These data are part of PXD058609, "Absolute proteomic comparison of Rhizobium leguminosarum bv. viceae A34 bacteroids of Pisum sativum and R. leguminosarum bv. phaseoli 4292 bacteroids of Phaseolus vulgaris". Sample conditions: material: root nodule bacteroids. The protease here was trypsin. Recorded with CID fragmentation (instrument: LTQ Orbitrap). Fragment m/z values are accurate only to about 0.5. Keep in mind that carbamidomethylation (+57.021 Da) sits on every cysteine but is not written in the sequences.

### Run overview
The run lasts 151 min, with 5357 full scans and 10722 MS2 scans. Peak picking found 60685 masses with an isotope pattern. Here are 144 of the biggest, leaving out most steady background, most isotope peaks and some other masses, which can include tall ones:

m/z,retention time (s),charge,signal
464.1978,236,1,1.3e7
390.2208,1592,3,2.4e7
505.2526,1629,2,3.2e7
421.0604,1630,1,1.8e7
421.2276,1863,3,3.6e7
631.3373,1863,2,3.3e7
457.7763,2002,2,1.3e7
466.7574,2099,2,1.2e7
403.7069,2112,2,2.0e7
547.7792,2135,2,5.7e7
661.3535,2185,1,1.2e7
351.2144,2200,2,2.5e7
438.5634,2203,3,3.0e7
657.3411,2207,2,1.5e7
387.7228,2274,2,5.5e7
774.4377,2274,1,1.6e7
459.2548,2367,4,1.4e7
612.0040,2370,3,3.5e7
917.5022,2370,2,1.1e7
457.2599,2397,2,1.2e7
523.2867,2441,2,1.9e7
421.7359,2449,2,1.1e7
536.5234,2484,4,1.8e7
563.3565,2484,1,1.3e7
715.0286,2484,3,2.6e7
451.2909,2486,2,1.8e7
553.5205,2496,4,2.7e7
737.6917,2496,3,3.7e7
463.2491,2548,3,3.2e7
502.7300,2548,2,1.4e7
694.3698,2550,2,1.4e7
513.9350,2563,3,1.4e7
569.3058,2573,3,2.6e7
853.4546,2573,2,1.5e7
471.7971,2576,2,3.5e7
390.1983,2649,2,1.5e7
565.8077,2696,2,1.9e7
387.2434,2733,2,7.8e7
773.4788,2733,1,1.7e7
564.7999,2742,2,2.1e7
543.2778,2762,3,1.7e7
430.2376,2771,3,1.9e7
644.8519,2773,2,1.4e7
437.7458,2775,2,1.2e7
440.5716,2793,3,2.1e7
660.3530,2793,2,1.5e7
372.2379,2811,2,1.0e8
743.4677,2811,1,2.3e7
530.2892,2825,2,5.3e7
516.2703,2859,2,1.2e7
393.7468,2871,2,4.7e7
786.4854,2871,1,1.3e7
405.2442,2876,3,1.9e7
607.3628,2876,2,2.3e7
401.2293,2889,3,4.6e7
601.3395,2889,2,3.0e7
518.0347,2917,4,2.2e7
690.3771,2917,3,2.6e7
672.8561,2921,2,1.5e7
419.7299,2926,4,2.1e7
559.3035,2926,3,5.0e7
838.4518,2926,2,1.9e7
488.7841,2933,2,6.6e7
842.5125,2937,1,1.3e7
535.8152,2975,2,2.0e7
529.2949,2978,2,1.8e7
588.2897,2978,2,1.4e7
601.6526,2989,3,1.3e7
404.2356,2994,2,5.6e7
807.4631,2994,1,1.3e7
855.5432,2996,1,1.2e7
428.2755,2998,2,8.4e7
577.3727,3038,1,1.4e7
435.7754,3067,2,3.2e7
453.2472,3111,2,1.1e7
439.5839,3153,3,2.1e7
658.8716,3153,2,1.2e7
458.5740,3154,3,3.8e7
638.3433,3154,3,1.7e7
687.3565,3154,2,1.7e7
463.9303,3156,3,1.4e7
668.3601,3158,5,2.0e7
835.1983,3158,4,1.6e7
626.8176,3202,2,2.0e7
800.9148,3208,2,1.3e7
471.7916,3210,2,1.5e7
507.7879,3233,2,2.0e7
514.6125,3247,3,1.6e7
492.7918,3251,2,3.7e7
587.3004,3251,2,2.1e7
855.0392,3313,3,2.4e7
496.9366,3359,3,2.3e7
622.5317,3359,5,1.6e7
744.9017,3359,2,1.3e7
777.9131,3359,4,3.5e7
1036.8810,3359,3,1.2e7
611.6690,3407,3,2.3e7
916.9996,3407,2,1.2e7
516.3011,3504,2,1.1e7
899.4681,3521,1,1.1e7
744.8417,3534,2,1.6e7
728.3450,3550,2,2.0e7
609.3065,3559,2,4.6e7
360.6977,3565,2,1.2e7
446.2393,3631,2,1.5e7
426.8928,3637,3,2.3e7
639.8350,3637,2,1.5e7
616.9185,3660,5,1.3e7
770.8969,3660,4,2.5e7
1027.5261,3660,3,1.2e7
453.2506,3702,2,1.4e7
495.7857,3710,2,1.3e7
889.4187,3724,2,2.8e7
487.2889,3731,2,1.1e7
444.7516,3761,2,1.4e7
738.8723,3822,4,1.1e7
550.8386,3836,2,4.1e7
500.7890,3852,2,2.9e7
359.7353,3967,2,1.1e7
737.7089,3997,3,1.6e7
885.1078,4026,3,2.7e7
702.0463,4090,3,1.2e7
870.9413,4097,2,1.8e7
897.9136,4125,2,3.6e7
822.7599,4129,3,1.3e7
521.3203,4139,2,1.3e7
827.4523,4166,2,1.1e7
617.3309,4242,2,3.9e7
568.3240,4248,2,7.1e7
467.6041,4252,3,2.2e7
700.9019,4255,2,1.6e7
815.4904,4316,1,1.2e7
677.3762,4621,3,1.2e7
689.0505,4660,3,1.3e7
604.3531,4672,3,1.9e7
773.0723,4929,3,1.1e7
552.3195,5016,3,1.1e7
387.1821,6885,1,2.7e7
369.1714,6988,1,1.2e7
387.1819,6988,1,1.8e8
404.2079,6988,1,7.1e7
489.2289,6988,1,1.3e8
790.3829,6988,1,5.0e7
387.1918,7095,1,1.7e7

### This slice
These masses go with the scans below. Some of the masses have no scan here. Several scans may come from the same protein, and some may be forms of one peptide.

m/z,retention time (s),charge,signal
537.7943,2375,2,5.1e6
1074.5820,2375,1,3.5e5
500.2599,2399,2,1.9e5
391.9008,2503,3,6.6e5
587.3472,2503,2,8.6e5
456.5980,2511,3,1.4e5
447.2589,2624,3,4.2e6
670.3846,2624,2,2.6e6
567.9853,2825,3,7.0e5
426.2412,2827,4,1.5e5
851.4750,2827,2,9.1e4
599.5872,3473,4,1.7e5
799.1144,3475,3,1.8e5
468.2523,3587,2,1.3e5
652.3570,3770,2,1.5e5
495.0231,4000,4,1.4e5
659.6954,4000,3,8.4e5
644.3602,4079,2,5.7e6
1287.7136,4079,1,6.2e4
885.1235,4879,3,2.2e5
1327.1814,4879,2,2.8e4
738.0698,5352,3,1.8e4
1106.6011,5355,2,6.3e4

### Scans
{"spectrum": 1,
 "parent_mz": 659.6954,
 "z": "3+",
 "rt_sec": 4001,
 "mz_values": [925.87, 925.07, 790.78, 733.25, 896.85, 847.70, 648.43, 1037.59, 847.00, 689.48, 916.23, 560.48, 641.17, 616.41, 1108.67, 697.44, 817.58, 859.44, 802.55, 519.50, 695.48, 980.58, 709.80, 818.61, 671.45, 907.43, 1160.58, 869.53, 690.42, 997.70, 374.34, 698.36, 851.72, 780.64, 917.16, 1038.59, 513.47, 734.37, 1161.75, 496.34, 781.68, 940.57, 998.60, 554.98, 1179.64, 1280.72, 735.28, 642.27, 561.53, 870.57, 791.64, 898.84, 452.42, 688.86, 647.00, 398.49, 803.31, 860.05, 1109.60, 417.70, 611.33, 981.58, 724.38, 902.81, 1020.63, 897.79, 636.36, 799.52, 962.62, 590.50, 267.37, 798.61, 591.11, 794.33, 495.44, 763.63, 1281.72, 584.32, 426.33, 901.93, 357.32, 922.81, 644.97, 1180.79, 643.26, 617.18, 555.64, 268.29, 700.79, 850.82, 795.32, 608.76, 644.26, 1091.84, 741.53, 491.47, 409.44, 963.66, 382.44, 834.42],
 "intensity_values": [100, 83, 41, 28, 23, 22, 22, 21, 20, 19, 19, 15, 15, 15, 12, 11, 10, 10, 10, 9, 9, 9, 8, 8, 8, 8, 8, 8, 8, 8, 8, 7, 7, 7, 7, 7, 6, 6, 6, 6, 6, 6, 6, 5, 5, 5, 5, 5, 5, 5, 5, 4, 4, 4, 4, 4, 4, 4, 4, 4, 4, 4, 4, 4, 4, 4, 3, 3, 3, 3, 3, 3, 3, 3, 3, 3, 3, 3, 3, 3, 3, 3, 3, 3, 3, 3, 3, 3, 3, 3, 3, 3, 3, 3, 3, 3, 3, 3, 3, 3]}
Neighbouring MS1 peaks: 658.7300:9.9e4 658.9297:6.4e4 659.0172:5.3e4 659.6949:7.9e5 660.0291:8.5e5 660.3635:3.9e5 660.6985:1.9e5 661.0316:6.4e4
Fragment assignments: y3 +NLK 374.34, y5 +GE 560.48, y6 +E 689.48, y7 +K 817.58, y8 +Y 980.58, y9 +G 1037.59, y9++ 519.50, y10 +A 1108.67, y10++ 554.98, y11 +A 1179.64, y11++ 590.50, y12 +T 1280.72, y12++ 641.17, y14++ +AL 733.25, y15++ +D 790.78, y16++ +L 847.00, y17++ +V 896.85, y18++ +G 925.07, b5 513.47, b8 +ALT 798.61, b9 +A 869.53, b10 +A 940.57, b11 +G 997.70, b13++ +YK 644.97, b14++ +E 709.80, b16++ +GE 802.55, b17++ +N 859.44, y3-NH3 357.32, y6-H2O 671.45, y7-H2O 799.52, y8-H2O 962.62, b5-NH3 496.34, b7 or y13++ 697.44, b18++ or y18-H2O++ 916.23, y5 isotope 561.53, y6 isotope 690.42, b9 isotope 870.57, y8 isotope 981.58, b11 isotope 998.60, y9 isotope 1038.59, y10 isotope 1109.60, y11 isotope 1180.79, y12 isotope 1281.72
Match: KGVLDALTAAGYKEGENLK (prob. 99%)
From: ABC transporter permease (A4U53_12580, A0A179BZP6)

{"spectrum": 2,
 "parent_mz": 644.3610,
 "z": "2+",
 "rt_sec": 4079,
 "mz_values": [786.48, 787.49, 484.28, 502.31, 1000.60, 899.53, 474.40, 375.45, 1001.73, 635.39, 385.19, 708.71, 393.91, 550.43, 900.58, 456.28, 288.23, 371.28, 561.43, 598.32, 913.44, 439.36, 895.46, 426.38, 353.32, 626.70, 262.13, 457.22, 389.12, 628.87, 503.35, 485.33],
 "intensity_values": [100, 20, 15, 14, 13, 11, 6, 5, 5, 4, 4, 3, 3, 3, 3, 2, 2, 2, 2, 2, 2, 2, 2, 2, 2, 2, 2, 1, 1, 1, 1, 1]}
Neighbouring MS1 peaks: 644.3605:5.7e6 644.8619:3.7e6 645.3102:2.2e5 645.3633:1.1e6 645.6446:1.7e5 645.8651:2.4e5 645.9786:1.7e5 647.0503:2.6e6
Fragment assignments: y2 +SR 262.13, y3 +L 375.45, y5 +SV 561.43, y7 +PQ 786.48, y7++ 393.91, y8 +L 899.53, y9 +T 1000.60, y10++ +V 550.43, b3 +MGV 288.23, b5 +TL 502.31, b9 913.44, y4-H2O 456.28, b4-H2O 371.28, b5-H2O 484.28, b9-H2O 895.46, p-H2O++ 635.39, b5-H2O isotope 485.33, b5 isotope 503.35, y7 isotope 787.49, y8 isotope 900.58, y9 isotope 1001.73
Match: MGVTLPQSVLSR (prob. 99%)
From: ABC transporter permease (A4U53_12580, A0A179BZP6)

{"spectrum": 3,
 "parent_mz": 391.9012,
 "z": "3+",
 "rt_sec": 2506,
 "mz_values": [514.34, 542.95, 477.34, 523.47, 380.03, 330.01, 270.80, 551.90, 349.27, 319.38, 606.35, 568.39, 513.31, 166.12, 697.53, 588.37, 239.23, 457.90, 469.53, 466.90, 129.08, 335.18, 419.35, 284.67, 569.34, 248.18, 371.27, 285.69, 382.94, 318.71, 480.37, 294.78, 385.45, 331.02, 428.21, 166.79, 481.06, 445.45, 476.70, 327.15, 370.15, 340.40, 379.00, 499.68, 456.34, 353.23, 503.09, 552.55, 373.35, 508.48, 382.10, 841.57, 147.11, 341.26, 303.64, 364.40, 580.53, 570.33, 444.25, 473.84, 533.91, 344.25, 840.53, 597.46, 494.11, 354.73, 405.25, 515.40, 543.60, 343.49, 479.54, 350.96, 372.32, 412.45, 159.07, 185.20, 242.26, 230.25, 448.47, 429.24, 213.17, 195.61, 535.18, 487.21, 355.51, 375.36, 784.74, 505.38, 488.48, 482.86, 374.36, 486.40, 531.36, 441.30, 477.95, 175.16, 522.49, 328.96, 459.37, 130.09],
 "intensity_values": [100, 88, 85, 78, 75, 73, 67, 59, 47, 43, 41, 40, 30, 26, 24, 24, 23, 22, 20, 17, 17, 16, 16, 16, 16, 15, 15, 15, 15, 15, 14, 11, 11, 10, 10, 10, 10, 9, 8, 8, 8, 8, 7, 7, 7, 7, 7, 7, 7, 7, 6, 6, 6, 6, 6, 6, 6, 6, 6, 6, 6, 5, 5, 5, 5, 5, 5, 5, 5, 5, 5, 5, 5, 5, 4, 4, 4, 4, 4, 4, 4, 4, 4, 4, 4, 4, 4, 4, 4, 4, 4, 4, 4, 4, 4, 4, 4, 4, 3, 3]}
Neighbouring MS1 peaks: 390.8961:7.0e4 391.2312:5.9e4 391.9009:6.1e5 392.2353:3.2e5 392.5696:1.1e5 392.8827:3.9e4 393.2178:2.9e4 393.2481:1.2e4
Fragment assignments: y1 +K 147.11, y2 +T 248.18, y3 +A 319.38, y5 +SA 477.34, y5++ 239.23, y6 +E 606.35, y9++ +KVV 466.90, y10++ +L 523.47, y11++ +G 551.90, b2 +AG 129.08, b3 +L 242.26, b5 +KV 469.53, b6 +V 568.39, b6++ 284.67, b7 +E 697.53, b7++ 349.27, b9++ +SA 428.21, b11++ +AT 514.34, y6-H2O++ 294.78, y9-H2O++ 457.90, b9-H2O++ 419.35, b6 isotope 569.34
Match: AGLKVVESAATK (prob. 99%)
From: ABC transporter permease (A4U53_12580, A0A179BZP6)

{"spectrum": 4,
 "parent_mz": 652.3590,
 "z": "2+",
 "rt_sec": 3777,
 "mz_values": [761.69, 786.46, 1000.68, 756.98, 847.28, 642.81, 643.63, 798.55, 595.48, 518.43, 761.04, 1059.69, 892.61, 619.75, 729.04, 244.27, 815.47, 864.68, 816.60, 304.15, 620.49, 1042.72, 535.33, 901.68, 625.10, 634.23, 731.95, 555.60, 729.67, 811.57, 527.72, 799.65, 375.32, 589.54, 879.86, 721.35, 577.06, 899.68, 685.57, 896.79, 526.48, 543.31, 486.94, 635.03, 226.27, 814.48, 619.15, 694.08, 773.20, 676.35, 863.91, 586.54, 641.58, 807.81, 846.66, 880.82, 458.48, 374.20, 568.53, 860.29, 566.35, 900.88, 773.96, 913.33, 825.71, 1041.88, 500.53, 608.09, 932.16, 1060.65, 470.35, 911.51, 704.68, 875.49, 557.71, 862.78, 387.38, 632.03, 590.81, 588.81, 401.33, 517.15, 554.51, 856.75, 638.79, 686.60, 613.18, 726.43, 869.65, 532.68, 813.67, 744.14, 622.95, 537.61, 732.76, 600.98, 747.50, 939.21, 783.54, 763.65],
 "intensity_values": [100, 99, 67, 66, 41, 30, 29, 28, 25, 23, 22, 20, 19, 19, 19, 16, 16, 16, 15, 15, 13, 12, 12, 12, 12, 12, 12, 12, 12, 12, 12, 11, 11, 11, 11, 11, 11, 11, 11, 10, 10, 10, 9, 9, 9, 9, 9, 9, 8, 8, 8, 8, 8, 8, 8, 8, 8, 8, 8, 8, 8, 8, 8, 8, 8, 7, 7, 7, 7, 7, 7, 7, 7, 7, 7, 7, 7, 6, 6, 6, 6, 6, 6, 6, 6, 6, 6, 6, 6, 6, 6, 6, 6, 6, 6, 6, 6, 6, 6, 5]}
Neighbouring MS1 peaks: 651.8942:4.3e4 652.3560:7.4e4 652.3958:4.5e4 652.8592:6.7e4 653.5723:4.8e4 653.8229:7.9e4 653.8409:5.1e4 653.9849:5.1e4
Compared with scan 2, the neutral mass is about 16.00 Da heavier. Shared peaks include scan 2's y3, y7, y8 and y9. Moved by the same mass: that scan's b3 to 304.15, b5 to 518.43.
Fragment assignments: y3 +LSR 375.32, y7 786.46, y8 +L 899.68, y9 +T 1000.68, b3 +M[Oxidation]GV 304.15, b5 +TL 518.43, b10 1042.72, y2-H2O 244.27, b4-H2O 387.38, b7-NH3 726.43, b9-H2O 911.51
Match: M[Oxidation]GVTLPQSVLSR (prob. 90%)
From: ABC transporter permease (A4U53_12580, A0A179BZP6)

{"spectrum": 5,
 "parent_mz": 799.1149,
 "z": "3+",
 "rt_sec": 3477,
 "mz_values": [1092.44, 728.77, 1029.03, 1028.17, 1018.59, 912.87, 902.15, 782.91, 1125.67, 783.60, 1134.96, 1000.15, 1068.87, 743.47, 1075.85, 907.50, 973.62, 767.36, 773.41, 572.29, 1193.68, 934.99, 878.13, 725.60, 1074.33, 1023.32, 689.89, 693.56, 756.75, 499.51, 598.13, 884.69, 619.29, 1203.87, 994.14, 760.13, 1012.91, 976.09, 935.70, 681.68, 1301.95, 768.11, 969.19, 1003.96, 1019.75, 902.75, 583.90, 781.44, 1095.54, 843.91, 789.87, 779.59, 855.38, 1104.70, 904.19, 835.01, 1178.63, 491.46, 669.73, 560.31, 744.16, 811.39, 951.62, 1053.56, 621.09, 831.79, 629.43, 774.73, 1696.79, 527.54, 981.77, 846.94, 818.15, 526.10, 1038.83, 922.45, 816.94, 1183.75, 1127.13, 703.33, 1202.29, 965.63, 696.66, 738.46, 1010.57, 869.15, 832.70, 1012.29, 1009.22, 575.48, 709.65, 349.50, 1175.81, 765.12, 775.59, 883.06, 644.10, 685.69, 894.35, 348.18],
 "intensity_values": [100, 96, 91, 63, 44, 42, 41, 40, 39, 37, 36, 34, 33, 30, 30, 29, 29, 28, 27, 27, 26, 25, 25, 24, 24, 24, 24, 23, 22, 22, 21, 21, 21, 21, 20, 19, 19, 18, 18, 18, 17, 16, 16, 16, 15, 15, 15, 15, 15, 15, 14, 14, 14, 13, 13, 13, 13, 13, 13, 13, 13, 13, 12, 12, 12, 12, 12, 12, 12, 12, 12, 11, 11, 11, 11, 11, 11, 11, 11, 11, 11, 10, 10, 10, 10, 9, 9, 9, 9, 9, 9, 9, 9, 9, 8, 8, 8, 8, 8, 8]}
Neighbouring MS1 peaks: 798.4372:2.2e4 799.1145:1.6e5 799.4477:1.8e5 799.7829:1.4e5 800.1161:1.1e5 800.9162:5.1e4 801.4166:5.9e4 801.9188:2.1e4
Fragment assignments: y5 572.29, y9 902.15, y10 +A 973.62, y11 +T 1074.33, y15++ 743.47, y18++ +PGD 878.13, y19++ +N 934.99, y21++ +GE 1028.17, y22++ +K 1092.44, y22+++ 728.77, b10 1023.32, b12 +AV 1193.68, b16++ 782.91, b17++ +G 811.39, b19++ +SD 912.87, b20++ +L 969.19, b21++ +V 1018.59, b7 or b15-H2O++ 738.46
Match: VLKGENPGDIAVKTAAGSDLVVNK (prob. 99%)
From: ABC transporter permease (A4U53_12580, A0A179BZP6)

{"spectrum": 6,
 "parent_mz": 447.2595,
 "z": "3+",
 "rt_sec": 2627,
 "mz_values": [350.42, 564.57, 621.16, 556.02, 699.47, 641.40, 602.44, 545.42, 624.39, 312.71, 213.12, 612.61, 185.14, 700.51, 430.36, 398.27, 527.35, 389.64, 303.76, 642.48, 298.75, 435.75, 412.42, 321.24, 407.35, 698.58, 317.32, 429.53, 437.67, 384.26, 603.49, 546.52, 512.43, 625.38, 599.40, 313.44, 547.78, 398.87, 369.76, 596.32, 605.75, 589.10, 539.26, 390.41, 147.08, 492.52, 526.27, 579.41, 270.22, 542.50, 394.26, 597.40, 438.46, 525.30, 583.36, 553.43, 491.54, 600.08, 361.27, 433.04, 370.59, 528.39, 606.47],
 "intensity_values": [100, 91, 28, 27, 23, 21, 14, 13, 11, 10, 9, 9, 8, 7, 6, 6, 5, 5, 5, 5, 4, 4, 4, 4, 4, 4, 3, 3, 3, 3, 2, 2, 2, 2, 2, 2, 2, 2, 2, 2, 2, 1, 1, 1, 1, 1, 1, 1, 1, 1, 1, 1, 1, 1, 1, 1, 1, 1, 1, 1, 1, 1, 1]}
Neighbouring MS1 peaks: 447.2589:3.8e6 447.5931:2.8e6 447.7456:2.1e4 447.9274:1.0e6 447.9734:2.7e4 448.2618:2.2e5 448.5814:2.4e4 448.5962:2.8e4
Compared with scan 5, the neutral mass is about 1055.57 Da lighter. Moved by the same mass, divided by the ion's charge: scan 5's y18++ to 350.42 (y7++ here), y19++ to 407.35 (y8++ here), y22++ to 564.57 (y11++ here).
Fragment assignments: y3 +AVK 317.32, y4 +I 430.36, y5 +D 545.42, y6 +G 602.44, y7 +P 699.47, y7++ 350.42, y8++ +N 407.35, y11++ +KGE 564.57, y12++ +L 621.16, b2 +VL 213.12, b6 641.40, b6++ 321.24, b10++ 512.43, y4-H2O 412.42, b6-NH3 624.39, a2 185.14, y5 isotope 546.52, y6 isotope 603.49, b6-NH3 isotope 625.38, b6 isotope 642.48, y7 isotope 700.51
Match: VLKGENPGDIAVK (prob. 99%)
From: ABC transporter permease (A4U53_12580, A0A179BZP6)

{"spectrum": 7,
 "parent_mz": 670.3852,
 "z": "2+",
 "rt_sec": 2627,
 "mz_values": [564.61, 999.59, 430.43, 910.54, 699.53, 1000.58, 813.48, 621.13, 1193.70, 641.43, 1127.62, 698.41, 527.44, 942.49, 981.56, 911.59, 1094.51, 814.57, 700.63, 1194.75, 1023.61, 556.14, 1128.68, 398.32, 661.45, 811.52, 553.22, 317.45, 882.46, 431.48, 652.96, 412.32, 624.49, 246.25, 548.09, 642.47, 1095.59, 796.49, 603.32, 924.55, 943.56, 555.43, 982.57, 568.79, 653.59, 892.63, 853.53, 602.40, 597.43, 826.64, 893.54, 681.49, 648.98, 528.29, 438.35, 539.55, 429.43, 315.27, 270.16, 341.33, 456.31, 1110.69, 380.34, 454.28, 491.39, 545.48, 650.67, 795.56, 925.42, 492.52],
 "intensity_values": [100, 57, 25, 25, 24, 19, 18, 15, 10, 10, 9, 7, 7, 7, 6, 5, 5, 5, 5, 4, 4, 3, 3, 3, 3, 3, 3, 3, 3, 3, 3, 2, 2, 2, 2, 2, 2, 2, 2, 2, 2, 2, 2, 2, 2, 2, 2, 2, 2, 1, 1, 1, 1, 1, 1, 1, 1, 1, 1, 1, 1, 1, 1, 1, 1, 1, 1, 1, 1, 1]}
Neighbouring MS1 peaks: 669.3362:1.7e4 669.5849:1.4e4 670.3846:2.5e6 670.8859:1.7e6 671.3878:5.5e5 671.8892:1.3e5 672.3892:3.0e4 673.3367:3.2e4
The same neutral mass as scan 6, in a different charge state and at about the same time. The peaks in common include scan 6's b6, y3, y4, y7, y11++ and y12++.
Fragment assignments: y2 +VK 246.25, y3 +A 317.45, y4 +I 430.43, y7 +PGD 699.53, y8 +N 813.48, y9 +E 942.49, y10 +G 999.59, y11 +K 1127.62, y11++ 564.61, y12++ +L 621.13, b4 398.32, b6 +EN 641.43, b9 +PGD 910.54, b10 +I 1023.61, b11 +A 1094.51, b12 +V 1193.70, y4-H2O 412.32, y10-H2O 981.56, b6-NH3 624.49, a9 882.46, p-H2O++ 661.45, y4 isotope 431.48, b6 isotope 642.47, y7 isotope 700.63, y8 isotope 814.57, b9 isotope 911.59, y9 isotope 943.56, y10 isotope 1000.58, b11 isotope 1095.59, y11 isotope 1128.68, b12 isotope 1194.75
Match: VLKGENPGDIAVK (prob. 99%)
From: ABC transporter permease (A4U53_12580, A0A179BZP6)

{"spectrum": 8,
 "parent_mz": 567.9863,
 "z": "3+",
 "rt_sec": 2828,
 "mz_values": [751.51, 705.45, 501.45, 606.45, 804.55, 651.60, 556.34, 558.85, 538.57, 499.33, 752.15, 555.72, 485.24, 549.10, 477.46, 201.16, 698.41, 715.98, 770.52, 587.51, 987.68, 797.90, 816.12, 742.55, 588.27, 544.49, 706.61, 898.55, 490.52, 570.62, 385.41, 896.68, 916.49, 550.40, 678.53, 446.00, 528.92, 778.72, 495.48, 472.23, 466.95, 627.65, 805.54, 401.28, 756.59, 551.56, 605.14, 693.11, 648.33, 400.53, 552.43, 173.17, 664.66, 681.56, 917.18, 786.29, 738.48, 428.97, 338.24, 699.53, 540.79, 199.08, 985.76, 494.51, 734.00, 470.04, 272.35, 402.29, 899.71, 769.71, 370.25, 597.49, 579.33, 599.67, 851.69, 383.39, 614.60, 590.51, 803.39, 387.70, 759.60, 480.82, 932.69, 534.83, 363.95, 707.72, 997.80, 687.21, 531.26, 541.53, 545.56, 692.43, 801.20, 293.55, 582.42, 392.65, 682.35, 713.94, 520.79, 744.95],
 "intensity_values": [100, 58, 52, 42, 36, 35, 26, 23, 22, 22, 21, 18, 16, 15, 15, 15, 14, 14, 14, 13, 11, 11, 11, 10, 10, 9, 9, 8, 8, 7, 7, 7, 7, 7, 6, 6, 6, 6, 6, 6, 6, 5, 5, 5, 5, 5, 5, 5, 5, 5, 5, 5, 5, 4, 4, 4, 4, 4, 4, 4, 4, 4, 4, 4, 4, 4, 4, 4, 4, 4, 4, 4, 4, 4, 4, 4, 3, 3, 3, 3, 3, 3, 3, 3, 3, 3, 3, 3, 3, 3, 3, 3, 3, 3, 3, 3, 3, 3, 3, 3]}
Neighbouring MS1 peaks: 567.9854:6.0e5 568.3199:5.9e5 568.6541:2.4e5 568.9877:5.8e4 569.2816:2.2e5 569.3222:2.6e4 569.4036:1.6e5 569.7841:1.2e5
Relative to scan 3, the neutral mass is about 528.26 Da heavier. Recurring here: that scan's y5 and y6. Shifted by that mass, divided by the ion's charge: scan 3's b3 to 770.52 (b8 here), b6++ to 549.10 (b11++ here), y11++ to 816.12 (y16++ here).
Fragment assignments: y5 477.46, y6 +E 606.45, y7 +V 705.45, y8 +V 804.55, y9 +K 932.69, y12++ +AGL 587.51, y13++ +K 651.60, y14++ +E 715.98, y15++ +A 751.51, y15+++ 501.45, y16++ +E 816.12, y16+++ 544.49, b2 +AE 201.16, b4 +AE 401.28, b8 770.52, b9 +K 898.55, b10++ +V 499.33, b11++ +V 549.10, b6-H2O 582.42, b10-H2O++ 490.52, a2 173.17, y15-H2O++ or a8 742.55, y7 isotope 706.61, y8 isotope 805.54, b9 isotope 899.71
Match: AEAEKAGLKVVESAATK (prob. 99%)
From: ABC transporter permease (A4U53_12580, A0A179BZP6)

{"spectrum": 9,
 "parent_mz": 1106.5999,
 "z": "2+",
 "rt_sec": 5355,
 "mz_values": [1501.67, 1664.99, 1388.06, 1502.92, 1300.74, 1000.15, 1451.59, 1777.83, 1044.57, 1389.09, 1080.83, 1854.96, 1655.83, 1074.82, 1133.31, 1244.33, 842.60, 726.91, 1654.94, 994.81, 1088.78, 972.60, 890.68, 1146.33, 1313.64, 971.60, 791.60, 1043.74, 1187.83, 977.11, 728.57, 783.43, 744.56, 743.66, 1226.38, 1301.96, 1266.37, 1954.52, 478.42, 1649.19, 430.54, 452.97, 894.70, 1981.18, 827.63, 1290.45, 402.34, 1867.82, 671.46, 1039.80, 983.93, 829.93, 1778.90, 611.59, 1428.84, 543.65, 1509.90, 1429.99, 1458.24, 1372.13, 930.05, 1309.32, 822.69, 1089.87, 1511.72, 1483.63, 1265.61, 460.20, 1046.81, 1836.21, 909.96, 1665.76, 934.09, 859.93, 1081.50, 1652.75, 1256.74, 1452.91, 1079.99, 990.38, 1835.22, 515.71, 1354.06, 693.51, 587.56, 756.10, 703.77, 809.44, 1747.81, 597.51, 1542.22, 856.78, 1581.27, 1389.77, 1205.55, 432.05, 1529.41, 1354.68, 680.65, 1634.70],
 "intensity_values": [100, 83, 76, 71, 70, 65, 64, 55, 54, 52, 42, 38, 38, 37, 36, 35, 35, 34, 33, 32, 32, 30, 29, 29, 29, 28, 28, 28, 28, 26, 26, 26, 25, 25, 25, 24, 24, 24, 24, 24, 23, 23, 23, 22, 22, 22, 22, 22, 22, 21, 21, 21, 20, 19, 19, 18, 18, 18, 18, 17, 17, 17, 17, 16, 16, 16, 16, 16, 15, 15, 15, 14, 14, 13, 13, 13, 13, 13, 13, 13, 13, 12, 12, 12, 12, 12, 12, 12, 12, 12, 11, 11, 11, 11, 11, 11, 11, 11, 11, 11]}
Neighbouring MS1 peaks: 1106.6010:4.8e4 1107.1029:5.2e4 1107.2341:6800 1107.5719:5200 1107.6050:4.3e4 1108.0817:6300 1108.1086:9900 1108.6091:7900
Fragment assignments: y4 430.54, y7 +SLL 743.66, y8 +V 842.60, y10 +NS 1043.74, y13 +GEA 1300.74, y14 +S 1388.06, y15 +N 1501.67, y16 +Y 1664.99, y17 +L 1777.83, b6-H2O 693.51, b10-NH3 1081.50, b12-H2O 1265.61, b14-H2O 1451.59, b16-NH3 1652.75, y14 isotope 1389.09, y17 isotope 1778.90
Match: TIGYLYNSGEANSVSLLAVLK (prob. 99%)
From: ABC transporter permease (A4U53_12580, A0A179BZP6)

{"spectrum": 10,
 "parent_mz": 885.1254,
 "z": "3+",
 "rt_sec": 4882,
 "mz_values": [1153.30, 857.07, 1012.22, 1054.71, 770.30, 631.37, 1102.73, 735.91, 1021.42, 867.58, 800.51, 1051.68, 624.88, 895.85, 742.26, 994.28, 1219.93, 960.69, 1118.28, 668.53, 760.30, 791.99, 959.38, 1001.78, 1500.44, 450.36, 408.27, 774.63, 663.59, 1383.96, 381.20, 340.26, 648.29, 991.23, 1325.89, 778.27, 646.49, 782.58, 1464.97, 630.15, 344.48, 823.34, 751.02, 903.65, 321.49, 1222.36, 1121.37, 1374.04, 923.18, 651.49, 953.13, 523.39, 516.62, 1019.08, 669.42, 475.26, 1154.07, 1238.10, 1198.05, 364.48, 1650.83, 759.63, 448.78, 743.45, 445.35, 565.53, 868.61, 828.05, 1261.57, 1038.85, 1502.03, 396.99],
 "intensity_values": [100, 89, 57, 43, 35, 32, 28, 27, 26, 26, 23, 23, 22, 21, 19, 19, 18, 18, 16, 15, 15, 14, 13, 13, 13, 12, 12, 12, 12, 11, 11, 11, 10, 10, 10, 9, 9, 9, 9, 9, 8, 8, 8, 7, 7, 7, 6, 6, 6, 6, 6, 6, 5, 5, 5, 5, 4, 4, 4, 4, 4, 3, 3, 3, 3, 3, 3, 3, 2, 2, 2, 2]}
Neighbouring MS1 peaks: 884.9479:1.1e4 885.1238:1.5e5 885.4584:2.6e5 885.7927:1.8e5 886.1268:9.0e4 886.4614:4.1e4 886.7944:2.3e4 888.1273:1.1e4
Fragment assignments: y4 450.36, y6 +VV 648.29, y11 1102.73, y15++ 751.02, y16++ +V 800.51, y17++ +I 857.07, y20++ +PNV 1012.22, b6 631.37, b10 1054.71, y15-H2O++ 742.26, b19-H2O++ 959.38
Match: [Gln->pyro-Glu]-QFAGDEPNVIVPISTPSAQAVVSSTR (prob. 90%)
From: ABC transporter permease (A4U53_12580, A0A179BZP6)

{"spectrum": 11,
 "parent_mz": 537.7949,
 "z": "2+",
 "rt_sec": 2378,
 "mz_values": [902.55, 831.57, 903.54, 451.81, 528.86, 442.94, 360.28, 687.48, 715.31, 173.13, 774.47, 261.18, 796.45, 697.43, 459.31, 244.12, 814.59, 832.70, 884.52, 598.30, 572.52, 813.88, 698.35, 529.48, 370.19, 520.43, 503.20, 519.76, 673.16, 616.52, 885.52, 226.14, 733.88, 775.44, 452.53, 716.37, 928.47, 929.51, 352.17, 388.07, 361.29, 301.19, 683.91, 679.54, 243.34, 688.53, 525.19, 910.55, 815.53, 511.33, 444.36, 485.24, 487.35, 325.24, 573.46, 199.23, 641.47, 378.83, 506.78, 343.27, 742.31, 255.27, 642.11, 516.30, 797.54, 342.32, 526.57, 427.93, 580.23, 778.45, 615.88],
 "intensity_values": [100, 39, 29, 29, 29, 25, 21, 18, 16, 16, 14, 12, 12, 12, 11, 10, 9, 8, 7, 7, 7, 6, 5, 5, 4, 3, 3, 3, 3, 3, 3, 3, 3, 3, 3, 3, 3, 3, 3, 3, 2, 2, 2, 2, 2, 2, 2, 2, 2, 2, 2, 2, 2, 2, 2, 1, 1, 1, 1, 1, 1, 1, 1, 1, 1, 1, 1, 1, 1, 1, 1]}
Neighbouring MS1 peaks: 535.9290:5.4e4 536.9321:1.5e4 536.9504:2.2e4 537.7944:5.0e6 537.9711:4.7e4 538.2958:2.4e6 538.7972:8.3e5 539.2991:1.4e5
Fragment assignments: y2 +NK 261.18, y3 +V 360.28, y4 +V 459.31, y5 +L 572.52, y6 +D 687.48, y7 +S 774.47, y8 +G 831.57, y9 +A 902.55, y9++ 451.81, b2 +TA 173.13, b3 +A 244.12, b4 +G 301.19, b6 +SD 503.20, b8 +LV 715.31, b9 +V 814.59, b10 +N 928.47, y9-H2O 884.52, y9-H2O++ 442.94, b3-H2O 226.14, b5-H2O 370.19, b7-H2O 598.30, b8-H2O 697.43, b9-H2O 796.45, p-H2O++ 528.86, y3 isotope 361.29, y5 isotope 573.46, y6 isotope 688.53, b8-H2O isotope 698.35, b8 isotope 716.37, y7 isotope 775.44, b9-H2O isotope 797.54, b9 isotope 815.53, y8 isotope 832.70, y9 isotope 903.54
Match: TAAGSDLVVNK (prob. 99%)
From: ABC transporter permease (A4U53_12580, A0A179BZP6)

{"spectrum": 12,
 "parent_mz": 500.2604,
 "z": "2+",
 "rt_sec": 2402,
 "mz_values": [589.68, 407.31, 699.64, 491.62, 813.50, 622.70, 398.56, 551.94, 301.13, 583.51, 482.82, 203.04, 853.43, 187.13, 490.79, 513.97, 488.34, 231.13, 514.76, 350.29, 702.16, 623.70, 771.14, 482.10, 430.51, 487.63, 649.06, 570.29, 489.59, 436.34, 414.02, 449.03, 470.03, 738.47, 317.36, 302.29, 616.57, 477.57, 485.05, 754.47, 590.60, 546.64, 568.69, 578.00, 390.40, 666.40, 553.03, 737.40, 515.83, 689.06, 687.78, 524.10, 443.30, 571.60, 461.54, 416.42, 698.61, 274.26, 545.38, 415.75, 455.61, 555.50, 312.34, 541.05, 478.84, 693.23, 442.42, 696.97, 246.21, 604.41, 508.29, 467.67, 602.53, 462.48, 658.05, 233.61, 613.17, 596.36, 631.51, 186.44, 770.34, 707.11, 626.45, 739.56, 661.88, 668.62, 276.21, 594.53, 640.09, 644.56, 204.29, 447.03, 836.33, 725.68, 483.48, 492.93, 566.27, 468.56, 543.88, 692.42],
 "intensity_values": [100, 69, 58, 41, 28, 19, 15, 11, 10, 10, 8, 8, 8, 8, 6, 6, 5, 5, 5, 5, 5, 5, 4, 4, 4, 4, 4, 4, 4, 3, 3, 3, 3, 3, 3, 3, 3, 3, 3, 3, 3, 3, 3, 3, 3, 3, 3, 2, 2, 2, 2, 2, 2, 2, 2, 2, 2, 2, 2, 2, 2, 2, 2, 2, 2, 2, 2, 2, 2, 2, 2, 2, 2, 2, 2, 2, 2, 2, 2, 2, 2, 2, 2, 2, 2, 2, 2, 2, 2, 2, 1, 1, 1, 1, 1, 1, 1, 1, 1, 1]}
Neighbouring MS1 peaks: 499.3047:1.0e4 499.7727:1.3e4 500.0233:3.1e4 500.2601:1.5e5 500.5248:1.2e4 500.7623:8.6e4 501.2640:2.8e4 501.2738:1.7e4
Relative to scan 7, this peptide measures about 340.25 Da lighter. The peaks in common include that scan's y3, y7 and y8. Shifted by that mass: that scan's b6 to 301.13 (b3 here), b9 to 570.29 (b6 here), b11 to 754.47 (b8 here), b12 to 853.43 (b9 here).
Fragment assignments: y3 +AVK 317.36, y5 +DI 545.38, y7 +PG 699.64, y8 +N 813.50, y8++ 407.31, b2 +GE 187.13, b3 +N 301.13, b6 +PGD 570.29, b8 +IA 754.47, b9 +V 853.43, y8-H2O++ 398.56, b7-NH3 666.40, b8-NH3 737.40, p-H2O++ 491.62
Match: GENPGDIAVK (prob. 99%)
From: ABC transporter permease (A4U53_12580, A0A179BZP6)

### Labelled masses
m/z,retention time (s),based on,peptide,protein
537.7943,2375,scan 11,TAAGSDLVVNK,ABC transporter permease (A0A179BZP6)
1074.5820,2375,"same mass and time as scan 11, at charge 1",TAAGSDLVVNK,ABC transporter permease (A0A179BZP6)
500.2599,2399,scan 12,GENPGDIAVK,ABC transporter permease (A0A179BZP6)
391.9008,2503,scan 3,AGLKVVESAATK,ABC transporter permease (A0A179BZP6)
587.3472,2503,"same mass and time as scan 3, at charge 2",AGLKVVESAATK,ABC transporter permease (A0A179BZP6)
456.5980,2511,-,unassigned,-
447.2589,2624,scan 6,VLKGENPGDIAVK,ABC transporter permease (A0A179BZP6)
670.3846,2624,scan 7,VLKGENPGDIAVK,ABC transporter permease (A0A179BZP6)
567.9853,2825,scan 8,AEAEKAGLKVVESAATK,ABC transporter permease (A0A179BZP6)
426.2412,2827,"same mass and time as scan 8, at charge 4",AEAEKAGLKVVESAATK,ABC transporter permease (A0A179BZP6)
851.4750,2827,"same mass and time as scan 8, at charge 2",AEAEKAGLKVVESAATK,ABC transporter permease (A0A179BZP6)
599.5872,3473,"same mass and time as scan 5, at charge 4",VLKGENPGDIAVKTAAGSDLVVNK,ABC transporter permease (A0A179BZP6)
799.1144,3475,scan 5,VLKGENPGDIAVKTAAGSDLVVNK,ABC transporter permease (A0A179BZP6)
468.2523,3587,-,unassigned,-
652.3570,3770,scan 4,M[Oxidation]GVTLPQSVLSR,ABC transporter permease (A0A179BZP6)
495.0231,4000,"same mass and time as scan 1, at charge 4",KGVLDALTAAGYKEGENLK,ABC transporter permease (A0A179BZP6)
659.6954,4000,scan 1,KGVLDALTAAGYKEGENLK,ABC transporter permease (A0A179BZP6)
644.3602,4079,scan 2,MGVTLPQSVLSR,ABC transporter permease (A0A179BZP6)
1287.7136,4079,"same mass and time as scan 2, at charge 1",MGVTLPQSVLSR,ABC transporter permease (A0A179BZP6)
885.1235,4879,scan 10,[Gln->pyro-Glu]-QFAGDEPNVIVPISTPSAQAVVSSTR,ABC transporter permease (A0A179BZP6)
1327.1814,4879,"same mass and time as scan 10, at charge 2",[Gln->pyro-Glu]-QFAGDEPNVIVPISTPSAQAVVSSTR,ABC transporter permease (A0A179BZP6)
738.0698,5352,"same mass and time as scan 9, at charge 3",TIGYLYNSGEANSVSLLAVLK,ABC transporter permease (A0A179BZP6)
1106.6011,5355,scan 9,TIGYLYNSGEANSVSLLAVLK,ABC transporter permease (A0A179BZP6)

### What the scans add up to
- Scans 1, 2, 3, 4, 5, 6, 7, 8, 9, 10, 11 and 12: 10 peptides of ABC transporter permease (A4U53_12580, A0A179BZP6). These scans cover residues 41-59, 78-103, 156-193, 271-294 and 300-311 of its 317 residues.